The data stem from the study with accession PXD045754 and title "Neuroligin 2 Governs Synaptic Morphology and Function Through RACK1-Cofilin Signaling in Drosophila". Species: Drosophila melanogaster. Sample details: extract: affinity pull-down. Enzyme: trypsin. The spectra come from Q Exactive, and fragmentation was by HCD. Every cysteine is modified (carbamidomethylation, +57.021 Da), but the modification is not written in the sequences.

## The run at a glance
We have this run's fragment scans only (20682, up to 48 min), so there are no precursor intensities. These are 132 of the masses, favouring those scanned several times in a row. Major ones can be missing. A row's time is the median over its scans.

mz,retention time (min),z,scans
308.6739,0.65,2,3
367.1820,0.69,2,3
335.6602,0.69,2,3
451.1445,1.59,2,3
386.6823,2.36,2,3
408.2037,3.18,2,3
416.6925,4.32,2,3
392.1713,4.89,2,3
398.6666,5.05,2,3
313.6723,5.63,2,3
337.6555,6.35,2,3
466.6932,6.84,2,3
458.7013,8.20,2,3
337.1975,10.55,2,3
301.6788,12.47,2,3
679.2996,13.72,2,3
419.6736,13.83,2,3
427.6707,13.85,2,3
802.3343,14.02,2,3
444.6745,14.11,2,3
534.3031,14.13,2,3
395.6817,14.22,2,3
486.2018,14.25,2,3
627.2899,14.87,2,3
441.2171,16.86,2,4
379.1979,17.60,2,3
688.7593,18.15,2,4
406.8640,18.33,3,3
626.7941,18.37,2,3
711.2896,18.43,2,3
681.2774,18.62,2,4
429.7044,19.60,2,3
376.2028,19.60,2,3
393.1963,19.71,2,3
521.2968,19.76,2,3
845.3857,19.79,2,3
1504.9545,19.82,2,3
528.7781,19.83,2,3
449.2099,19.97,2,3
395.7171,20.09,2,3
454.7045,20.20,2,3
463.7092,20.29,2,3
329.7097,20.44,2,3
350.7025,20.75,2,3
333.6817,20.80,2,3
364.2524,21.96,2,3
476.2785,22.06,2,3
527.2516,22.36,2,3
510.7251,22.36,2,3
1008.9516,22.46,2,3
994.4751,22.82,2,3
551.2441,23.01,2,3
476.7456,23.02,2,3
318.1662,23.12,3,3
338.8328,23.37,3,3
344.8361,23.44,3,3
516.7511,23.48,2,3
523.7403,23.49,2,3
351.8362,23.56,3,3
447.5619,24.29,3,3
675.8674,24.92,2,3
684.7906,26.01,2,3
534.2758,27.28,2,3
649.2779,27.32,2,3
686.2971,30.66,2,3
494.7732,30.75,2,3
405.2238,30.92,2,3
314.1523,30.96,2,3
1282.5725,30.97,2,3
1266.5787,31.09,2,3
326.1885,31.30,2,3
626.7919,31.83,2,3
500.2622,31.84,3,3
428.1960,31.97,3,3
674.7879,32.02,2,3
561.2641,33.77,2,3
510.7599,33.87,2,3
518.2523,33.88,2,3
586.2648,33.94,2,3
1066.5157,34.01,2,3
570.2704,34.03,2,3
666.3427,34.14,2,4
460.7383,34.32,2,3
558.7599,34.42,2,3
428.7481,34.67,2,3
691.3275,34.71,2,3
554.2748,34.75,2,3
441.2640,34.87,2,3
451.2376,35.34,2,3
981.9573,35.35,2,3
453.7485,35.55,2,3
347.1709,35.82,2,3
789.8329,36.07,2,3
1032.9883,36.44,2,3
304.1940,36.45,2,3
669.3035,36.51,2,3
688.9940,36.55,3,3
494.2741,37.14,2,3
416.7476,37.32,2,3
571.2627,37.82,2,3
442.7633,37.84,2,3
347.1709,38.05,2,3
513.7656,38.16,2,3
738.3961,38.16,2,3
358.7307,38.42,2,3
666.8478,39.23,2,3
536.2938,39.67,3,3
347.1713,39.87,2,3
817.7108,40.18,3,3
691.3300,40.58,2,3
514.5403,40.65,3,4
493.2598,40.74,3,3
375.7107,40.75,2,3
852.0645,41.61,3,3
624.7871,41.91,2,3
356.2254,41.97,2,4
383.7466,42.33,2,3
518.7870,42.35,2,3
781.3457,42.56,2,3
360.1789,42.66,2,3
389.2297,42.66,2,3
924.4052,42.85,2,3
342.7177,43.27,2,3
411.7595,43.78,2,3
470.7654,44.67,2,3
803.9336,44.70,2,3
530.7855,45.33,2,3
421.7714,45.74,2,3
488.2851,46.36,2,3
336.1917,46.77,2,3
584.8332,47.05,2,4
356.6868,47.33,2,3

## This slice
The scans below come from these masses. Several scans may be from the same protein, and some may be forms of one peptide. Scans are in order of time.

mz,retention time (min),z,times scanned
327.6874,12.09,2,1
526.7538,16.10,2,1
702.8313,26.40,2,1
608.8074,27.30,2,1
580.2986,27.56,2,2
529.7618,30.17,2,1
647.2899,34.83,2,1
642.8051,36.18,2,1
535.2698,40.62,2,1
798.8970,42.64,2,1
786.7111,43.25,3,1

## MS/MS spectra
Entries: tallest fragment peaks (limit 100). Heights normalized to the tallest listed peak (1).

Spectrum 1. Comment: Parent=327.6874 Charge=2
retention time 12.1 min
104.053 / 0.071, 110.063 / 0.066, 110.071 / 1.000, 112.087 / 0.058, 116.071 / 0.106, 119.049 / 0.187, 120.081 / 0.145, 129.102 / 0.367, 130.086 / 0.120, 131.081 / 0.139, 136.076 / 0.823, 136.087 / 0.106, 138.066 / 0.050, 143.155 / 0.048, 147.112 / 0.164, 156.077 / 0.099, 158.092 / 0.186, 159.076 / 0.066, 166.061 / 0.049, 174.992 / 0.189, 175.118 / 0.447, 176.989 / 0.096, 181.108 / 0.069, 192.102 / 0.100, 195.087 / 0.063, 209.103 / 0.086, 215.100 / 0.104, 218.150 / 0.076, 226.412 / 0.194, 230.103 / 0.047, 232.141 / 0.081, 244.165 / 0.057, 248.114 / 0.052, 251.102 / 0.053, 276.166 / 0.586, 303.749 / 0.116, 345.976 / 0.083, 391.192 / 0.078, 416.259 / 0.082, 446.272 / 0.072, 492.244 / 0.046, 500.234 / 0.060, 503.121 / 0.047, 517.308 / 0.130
Proposed sequence: HGKGGAK
Confidence in the match: likely
Could also be: nothing close
Peak identities: 110.071 is H immonium, 129.102 is y1-H2O, 130.086 is y1-NH3, 147.112 is y1, 195.087 is b2, 218.150 is y2, 517.308 is y6

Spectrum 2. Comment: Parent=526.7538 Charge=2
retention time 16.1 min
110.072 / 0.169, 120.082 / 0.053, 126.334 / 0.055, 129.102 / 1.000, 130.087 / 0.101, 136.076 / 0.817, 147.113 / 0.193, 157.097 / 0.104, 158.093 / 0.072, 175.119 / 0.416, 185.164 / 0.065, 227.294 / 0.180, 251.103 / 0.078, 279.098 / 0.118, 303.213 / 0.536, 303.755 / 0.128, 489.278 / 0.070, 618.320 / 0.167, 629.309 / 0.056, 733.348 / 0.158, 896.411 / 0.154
Proposed sequence: GVYDEADKR
Confidence in the match: near certain
Could also be: nothing close
Peak identities: 129.102 is a2, 136.076 is Y immonium, 157.097 is b2, 158.093 is y1-NH3, 175.119 is y1, 251.103 is int(YD-CO), 279.098 is int(YD), 303.213 is y2, 489.278 is y4, 618.320 is y5, 733.348 is y6, 896.411 is y7

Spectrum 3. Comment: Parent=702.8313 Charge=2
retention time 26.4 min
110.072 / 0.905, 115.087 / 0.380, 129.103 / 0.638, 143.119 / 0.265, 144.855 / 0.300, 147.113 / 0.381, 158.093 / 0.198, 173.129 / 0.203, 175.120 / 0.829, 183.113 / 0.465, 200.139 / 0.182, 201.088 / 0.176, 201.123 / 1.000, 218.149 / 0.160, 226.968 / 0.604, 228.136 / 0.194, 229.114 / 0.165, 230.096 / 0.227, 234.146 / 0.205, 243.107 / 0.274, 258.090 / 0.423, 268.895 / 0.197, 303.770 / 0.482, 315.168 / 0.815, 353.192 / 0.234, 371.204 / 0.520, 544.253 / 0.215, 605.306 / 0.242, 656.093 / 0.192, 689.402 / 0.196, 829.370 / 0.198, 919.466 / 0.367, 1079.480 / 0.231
Proposed sequence: EVPCSNIAYHSK
Confidence in the match: near certain
Could also be: nothing close
Peak identities: 110.072 is H immonium, 129.103 is y1-H2O, 147.113 is y1, 201.123 is a2, 234.146 is y2, 315.168 is int(SNI), 353.192 is y3-H2O, 371.204 is y3, 605.306 is y5, 919.466 is y8

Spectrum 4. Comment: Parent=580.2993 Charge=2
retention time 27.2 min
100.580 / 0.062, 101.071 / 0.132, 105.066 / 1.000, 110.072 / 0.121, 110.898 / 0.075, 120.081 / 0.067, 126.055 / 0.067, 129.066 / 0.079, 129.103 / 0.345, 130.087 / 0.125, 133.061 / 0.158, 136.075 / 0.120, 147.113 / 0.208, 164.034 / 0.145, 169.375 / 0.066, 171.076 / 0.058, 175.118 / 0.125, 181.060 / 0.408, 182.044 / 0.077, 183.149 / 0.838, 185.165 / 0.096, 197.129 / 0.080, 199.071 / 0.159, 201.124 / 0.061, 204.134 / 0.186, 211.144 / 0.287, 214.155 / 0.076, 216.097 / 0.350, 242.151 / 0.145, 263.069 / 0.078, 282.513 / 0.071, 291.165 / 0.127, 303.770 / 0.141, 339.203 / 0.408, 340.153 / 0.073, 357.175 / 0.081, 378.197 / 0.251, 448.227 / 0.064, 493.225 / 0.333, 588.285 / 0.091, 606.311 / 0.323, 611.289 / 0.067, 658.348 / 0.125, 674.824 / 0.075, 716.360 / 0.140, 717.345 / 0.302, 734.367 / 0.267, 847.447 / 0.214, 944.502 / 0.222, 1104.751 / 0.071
Proposed sequence: SQPIQIDSSGK
Confidence in the match: near certain
Could also be: nothing close
Peak identities: 101.071 is Q immonium, 129.103 is y1-H2O, 130.087 is y1-NH3, 147.113 is y1, 199.071 is b2-NH3, 204.134 is y2, 216.097 is b2, 291.165 is y3, 339.203 is int(QPI), 357.175 is int(QID), 378.197 is y4, 493.225 is y5, 606.311 is y6, 716.360 is y7-H2O, 717.345 is y7-NH3, 734.367 is y7, 847.447 is y8, 944.502 is y9

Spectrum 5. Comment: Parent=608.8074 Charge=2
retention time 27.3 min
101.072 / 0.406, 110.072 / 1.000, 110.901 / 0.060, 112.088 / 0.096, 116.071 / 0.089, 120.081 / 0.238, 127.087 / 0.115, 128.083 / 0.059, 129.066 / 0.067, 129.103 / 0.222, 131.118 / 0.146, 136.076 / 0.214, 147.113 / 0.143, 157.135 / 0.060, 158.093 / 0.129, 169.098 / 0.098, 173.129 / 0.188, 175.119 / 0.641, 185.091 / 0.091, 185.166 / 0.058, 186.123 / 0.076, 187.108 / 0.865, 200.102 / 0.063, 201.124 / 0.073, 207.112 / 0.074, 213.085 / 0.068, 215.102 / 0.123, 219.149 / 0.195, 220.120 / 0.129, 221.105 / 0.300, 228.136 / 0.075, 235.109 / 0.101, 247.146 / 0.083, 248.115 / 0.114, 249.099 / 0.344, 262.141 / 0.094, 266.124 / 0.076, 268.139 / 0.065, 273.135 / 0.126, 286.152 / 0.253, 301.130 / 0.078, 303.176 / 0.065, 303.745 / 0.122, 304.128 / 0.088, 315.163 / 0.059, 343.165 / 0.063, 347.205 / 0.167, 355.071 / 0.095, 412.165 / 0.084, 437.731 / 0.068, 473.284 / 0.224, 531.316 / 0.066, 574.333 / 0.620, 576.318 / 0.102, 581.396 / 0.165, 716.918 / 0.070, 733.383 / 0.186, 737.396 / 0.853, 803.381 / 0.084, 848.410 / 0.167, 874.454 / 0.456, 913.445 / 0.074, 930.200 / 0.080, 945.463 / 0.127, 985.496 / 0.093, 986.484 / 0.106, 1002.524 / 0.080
Proposed sequence: DVQHYTGLQR
Confidence in the match: near certain
Could also be: nothing close
Peak identities: 101.072 is Q immonium, 110.072 is H immonium, 112.088 is R-NH3 immonium, 136.076 is Y immonium, 158.093 is y1-NH3, 175.119 is y1, 187.108 is a2, 215.102 is b2, 228.136 is int(VQ), 266.124 is int(QH), 273.135 is int(HY-CO), 286.152 is y2-NH3, 301.130 is int(HY), 303.176 is y2, 315.163 is a3, 343.165 is b3, 437.731 is y7 2+, 473.284 is y4, 574.333 is y5, 737.396 is y6, 874.454 is y7, 985.496 is y8-NH3, 1002.524 is y8

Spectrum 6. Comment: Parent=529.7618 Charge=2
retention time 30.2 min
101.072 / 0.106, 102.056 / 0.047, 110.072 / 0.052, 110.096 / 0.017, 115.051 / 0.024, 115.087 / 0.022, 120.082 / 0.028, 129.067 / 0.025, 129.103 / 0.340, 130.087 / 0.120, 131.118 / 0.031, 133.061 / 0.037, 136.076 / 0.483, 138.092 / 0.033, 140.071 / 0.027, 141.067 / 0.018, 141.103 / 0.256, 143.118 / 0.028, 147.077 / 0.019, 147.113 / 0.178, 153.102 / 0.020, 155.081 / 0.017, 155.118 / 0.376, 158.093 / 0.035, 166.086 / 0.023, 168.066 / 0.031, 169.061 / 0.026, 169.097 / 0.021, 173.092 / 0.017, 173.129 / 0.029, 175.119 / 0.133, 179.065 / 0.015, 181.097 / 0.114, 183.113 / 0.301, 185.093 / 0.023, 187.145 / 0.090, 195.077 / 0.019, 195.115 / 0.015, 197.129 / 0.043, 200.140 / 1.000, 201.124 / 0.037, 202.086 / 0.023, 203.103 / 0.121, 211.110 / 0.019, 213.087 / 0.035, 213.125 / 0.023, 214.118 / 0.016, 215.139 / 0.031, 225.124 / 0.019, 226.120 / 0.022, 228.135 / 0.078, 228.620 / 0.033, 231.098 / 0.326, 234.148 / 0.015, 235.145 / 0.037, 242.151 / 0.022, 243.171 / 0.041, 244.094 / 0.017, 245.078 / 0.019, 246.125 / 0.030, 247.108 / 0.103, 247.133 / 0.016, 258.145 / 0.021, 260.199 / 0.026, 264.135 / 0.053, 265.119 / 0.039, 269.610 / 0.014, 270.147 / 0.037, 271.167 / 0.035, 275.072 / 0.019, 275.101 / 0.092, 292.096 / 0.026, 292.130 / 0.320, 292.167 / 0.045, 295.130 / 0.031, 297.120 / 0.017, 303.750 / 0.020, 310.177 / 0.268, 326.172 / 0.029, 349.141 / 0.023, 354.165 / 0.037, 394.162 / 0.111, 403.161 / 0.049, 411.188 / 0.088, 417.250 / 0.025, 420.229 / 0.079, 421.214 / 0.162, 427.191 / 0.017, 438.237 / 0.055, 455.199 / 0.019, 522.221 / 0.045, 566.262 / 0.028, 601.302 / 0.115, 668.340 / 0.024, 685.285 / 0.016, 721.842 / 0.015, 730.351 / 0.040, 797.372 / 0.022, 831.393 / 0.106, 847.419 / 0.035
Proposed sequence: NITEYQYK
Confidence in the match: near certain
Could also be: nothing close
Peak identities: 101.072 is Q immonium, 102.056 is E immonium, 129.103 is y1-H2O, 130.087 is y1-NH3, 136.076 is Y immonium, 147.113 is y1, 200.140 is a2, 211.110 is b2-NH3, 228.135 is b2, 292.167 is y2-H2O, 310.177 is y2, 394.162 is int(TEY), 420.229 is y3-H2O, 421.214 is y3-NH3, 438.237 is y3, 522.221 is int(TEYQ), 601.302 is y4, 730.351 is y5, 831.393 is y6

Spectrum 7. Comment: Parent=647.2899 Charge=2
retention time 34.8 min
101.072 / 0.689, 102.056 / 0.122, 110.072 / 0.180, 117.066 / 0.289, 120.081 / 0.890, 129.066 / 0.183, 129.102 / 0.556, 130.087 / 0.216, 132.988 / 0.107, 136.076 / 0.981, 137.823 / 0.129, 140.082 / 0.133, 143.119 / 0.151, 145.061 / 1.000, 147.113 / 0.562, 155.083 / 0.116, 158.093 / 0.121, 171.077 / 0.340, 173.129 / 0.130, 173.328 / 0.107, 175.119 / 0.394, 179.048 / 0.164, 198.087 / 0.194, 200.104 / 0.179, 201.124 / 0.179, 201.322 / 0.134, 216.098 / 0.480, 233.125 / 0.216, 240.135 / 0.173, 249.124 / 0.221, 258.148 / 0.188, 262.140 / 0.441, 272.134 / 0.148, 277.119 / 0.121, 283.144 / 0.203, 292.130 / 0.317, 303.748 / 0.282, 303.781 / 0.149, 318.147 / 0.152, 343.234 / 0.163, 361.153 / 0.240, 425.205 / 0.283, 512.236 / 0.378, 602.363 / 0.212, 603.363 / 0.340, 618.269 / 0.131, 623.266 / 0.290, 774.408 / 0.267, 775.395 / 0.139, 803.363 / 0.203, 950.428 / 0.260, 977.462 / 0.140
Proposed sequence: SGAQFYQSYDK
Confidence in the match: near certain
Could also be: nothing close
Peak identities: 101.072 is Q immonium, 117.066 is a2, 120.081 is F immonium, 129.066 is int(GA), 129.102 is y1-H2O, 130.087 is y1-NH3, 136.076 is Y immonium, 145.061 is b2, 147.113 is y1, 198.087 is b3-H2O, 200.104 is int(AQ), 216.098 is b3, 262.140 is y2, 292.130 is int(YQ), 425.205 is y3, 512.236 is y4, 623.266 is y5-NH3, 803.363 is y6, 950.428 is y7

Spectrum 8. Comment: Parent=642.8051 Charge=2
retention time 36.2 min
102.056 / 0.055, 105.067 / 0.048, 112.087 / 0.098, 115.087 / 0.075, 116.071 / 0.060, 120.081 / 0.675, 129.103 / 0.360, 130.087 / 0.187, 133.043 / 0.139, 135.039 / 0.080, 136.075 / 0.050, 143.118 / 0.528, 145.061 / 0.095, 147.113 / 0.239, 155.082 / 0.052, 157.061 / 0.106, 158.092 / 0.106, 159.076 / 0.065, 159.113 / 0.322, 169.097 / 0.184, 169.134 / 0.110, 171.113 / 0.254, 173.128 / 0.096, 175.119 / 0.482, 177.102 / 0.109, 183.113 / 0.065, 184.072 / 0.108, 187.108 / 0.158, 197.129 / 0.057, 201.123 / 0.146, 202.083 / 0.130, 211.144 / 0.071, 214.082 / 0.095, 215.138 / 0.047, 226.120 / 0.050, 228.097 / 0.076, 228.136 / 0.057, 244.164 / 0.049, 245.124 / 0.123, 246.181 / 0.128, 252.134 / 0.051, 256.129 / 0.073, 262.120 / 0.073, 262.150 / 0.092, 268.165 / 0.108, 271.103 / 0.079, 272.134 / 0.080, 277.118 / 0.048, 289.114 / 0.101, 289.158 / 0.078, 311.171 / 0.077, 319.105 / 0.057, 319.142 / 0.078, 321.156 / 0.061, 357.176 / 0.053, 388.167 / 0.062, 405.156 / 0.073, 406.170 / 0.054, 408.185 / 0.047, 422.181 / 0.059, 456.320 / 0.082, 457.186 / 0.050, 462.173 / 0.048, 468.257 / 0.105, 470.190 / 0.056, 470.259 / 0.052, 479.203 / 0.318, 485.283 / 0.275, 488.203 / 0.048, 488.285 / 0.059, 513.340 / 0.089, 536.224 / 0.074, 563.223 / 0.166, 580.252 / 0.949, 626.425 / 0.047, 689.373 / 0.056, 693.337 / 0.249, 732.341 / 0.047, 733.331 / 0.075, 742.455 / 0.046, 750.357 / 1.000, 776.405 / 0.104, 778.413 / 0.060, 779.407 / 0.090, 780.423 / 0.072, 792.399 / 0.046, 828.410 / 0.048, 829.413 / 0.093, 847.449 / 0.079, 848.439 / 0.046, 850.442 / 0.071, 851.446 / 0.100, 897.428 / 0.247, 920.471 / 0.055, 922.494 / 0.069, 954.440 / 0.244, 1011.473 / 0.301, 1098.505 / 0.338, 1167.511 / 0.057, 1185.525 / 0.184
Proposed sequence: VSSGGFGITGCSR
Confidence in the match: near certain
Could also be: nothing close
Peak identities: 112.087 is R-NH3 immonium, 120.081 is F immonium, 133.043 is C(cam) immonium, 145.061 is int(SG), 158.092 is y1-NH3, 159.076 is int(TG), 159.113 is a2, 169.097 is b2-H2O, 175.119 is y1, 184.072 is int(SGG-H2O), 187.108 is b2, 197.129 is int(IT-H2O), 202.083 is int(SGG), 215.138 is int(IT), 245.124 is y2-NH3, 256.129 is b3-H2O, 262.120 is int(GGF), 262.150 is y2, 289.114 is int(SSGG), 319.105 is int(TGC), 319.142 is int(GGFG), 405.156 is y3-NH3, 422.181 is y3, 462.173 is y4-NH3, 479.203 is y4, 563.223 is y5-NH3, 580.252 is y5, 693.337 is y6, 732.341 is y7-H2O, 733.331 is y7-NH3, 750.357 is y7, 897.428 is y8, 954.440 is y9, 1011.473 is y10, 1098.505 is y11, 1167.511 is y12-H2O, 1185.525 is y12
Likely also present: AVEDKDIGPLVK, charge 2, m/z 642.36; its peaks: 147.113 is y1, 171.113 is b2, 246.181 is y2, 456.320 is y4, 513.340 is y5, 626.425 is y6, 828.410 is b8

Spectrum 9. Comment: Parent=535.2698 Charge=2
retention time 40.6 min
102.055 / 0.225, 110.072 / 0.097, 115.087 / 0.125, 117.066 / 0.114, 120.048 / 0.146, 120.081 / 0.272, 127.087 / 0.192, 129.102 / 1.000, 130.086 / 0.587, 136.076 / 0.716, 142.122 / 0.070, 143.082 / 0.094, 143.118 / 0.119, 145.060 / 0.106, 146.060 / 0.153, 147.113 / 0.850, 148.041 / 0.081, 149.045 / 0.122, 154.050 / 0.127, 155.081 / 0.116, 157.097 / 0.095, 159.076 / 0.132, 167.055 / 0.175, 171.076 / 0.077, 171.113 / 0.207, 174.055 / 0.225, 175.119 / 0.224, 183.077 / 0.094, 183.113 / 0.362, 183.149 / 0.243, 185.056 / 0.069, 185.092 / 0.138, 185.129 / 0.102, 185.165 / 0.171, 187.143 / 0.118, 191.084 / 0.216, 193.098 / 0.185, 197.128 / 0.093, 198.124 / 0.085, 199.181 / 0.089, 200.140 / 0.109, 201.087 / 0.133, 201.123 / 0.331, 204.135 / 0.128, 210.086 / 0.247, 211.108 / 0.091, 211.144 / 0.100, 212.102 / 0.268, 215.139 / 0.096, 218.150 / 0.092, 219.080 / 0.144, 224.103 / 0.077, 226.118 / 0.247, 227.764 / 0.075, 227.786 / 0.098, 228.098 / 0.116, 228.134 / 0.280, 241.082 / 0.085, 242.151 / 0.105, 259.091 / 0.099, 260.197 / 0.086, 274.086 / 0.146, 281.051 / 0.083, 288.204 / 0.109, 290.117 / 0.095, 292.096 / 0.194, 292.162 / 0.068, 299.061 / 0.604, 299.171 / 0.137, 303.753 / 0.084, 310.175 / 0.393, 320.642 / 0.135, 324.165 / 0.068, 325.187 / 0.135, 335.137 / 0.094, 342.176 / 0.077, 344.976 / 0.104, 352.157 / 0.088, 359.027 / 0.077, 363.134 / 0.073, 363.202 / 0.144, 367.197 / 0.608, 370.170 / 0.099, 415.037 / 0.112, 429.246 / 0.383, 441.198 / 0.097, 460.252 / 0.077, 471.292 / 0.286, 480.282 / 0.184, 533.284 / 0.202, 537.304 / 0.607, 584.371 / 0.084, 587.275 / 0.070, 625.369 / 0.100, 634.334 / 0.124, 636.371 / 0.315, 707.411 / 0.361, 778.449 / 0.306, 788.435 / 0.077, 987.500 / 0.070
Proposed sequence: GSM(ox)AAVGLGYK
Confidence in the match: near certain
Could also be: nothing close
Peak identities: 117.066 is a2, 129.102 is y1-H2O, 130.086 is y1-NH3, 136.076 is Y immonium, 145.060 is b2, 147.113 is y1, 228.098 is b3-CH4SO, 228.134 is int(AVG), 242.151 is int(AAV), 274.086 is b3-H2O, 290.117 is int(M(ox)AA), 292.096 is b3, 299.171 is int(AAVG), 310.175 is y2, 335.137 is a4, 363.134 is b4, 367.197 is y3, 370.170 is b5-CH4SO, 480.282 is y4, 537.304 is y5, 636.371 is y6, 707.411 is y7, 778.449 is y8

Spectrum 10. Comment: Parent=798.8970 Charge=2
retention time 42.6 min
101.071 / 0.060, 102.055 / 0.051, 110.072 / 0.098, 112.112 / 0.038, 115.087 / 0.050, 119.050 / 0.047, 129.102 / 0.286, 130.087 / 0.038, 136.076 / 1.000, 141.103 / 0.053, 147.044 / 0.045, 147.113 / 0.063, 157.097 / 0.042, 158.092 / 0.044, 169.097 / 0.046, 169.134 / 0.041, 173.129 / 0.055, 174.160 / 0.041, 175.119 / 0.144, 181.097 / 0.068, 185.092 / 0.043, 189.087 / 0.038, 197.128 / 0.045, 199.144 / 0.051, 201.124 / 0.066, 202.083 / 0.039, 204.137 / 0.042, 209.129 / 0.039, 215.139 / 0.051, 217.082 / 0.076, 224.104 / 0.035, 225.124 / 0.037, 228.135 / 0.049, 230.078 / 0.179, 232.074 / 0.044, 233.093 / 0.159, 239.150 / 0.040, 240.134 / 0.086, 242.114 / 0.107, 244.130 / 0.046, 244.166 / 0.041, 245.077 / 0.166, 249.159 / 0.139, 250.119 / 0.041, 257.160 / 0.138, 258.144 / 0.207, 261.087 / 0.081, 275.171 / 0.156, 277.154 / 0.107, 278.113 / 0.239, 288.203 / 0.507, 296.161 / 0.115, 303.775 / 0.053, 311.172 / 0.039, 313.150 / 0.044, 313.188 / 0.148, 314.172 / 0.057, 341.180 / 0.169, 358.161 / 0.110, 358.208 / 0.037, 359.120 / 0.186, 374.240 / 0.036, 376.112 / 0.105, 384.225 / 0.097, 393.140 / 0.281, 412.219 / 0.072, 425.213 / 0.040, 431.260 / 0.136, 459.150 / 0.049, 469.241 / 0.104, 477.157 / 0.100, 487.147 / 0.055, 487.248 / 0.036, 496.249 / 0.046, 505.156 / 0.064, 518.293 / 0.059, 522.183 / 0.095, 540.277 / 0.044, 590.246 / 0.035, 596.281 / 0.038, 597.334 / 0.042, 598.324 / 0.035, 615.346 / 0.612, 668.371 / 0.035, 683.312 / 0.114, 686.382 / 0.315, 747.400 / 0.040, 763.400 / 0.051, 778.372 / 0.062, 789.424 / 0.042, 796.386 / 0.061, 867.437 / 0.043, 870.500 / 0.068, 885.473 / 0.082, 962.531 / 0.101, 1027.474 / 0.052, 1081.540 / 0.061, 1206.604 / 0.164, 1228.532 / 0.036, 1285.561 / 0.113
Proposed sequence: YNDEIYIAPSGVQK
Confidence in the match: near certain
Could also be: nothing close
Peak identities: 101.071 is Q immonium, 102.055 is E immonium, 129.102 is y1-H2O, 130.087 is y1-NH3, 136.076 is Y immonium, 147.113 is y1, 224.104 is int(PSG-H2O), 242.114 is int(PSG), 244.130 is int(SGV), 250.119 is a2, 257.160 is y2-H2O, 258.144 is y2-NH3, 261.087 is b2-NH3, 275.171 is y2, 278.113 is b2, 313.150 is int(APSG), 341.180 is int(PSGV), 358.161 is int(DEI), 359.120 is int(NDE), 374.240 is y3, 376.112 is b3-NH3, 393.140 is b3, 431.260 is y4, 469.241 is int(PSGVQ), 505.156 is b4-NH3, 518.293 is y5, 522.183 is b4, 597.334 is y6-H2O, 598.324 is y6-NH3, 615.346 is y6, 668.371 is y7-H2O, 686.382 is y7, 962.531 is y9

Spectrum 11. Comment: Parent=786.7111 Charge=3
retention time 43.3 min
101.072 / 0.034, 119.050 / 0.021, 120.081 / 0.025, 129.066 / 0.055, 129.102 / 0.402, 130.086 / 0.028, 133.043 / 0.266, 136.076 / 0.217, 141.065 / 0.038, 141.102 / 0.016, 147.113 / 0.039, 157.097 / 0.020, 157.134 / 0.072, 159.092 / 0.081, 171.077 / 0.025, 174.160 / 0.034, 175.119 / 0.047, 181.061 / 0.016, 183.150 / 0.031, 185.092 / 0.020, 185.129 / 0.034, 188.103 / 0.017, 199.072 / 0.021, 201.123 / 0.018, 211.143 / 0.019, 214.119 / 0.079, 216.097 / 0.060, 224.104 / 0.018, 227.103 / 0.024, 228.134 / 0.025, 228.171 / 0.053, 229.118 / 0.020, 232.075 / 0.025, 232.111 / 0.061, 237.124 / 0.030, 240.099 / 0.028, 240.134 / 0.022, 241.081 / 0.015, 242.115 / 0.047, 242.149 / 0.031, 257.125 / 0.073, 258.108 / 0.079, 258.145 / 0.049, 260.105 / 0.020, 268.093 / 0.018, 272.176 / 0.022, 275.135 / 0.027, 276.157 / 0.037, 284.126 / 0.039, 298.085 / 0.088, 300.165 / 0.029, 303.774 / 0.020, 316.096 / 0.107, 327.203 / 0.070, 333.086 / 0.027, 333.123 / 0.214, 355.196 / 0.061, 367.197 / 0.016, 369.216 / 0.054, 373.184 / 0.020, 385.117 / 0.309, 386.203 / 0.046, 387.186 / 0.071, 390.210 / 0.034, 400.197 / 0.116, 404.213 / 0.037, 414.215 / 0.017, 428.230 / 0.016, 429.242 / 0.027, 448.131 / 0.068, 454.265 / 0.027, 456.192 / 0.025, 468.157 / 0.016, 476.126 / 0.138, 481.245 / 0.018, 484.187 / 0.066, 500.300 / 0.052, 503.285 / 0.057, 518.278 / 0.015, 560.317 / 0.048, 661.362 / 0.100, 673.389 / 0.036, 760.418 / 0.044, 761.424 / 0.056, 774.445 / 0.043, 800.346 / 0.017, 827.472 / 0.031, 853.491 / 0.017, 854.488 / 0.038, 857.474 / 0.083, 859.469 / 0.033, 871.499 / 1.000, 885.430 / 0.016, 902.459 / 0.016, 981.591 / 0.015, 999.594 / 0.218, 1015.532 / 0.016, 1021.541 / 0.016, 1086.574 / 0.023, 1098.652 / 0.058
Proposed sequence: TNCDGYKPEGITYPSGIVQEK selected as M+2
Confidence in the match: very likely
Could also be: nothing close
Peak identities: 101.072 is Q immonium, 129.102 is y1-H2O, 130.086 is y1-NH3, 133.043 is C(cam) immonium, 136.076 is Y immonium, 147.113 is y1, 188.103 is a2, 199.072 is b2-NH3, 216.097 is b2, 258.145 is y2-H2O, 276.157 is y2, 386.203 is y3-H2O, 387.186 is y3-NH3, 404.213 is y3, 429.242 is y8 2+, 503.285 is y4, 673.389 is y6, 760.418 is y7, 761.424 is y7 13C, 857.474 is y8

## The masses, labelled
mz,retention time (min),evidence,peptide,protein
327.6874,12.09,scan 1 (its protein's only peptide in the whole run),HGKGGAK (uncertain),"brm, if the peptide is right (rests on one peptide)"
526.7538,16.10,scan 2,GVYDEADKR,CG11134
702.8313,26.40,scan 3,EVPCSNIAYHSK,FASN3
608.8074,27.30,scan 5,DVQHYTGLQR,FASN3
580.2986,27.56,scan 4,SQPIQIDSSGK,PIP4K
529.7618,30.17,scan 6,NITEYQYK,FASN3
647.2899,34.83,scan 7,SGAQFYQSYDK,PIP4K
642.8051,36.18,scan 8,VSSGGFGITGCSR,FASN3
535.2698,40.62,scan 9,GSM(ox)AAVGLGYK,FASN3
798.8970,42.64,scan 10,YNDEIYIAPSGVQK,CG11134
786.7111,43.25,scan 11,TNCDGYKPEGITYPSGIVQEK selected as M+2,FASN3

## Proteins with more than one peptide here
- Scans 2 and 10: 2 peptides of Probable methylthioribulose-1-phosphate dehydratase (CG11134, Q9VY93). These scans cover residues 42-55 and 133-141 of its 227 residues.
- Scans 3, 5, 6, 8, 9 and 11: 6 peptides of Fatty acid synthase (FASN3, Q7PLB8). These scans cover residues 35-42, 142-154, 268-288, 505-514, 642-652 and 698-709 of its 2394 residues.
- Scans 4 and 7: 2 peptides of Phosphatidylinositol 5-phosphate 4-kinase, isoform A (PIP4K, Q8SXX1). These scans cover residues 117-138 of its 404 residues.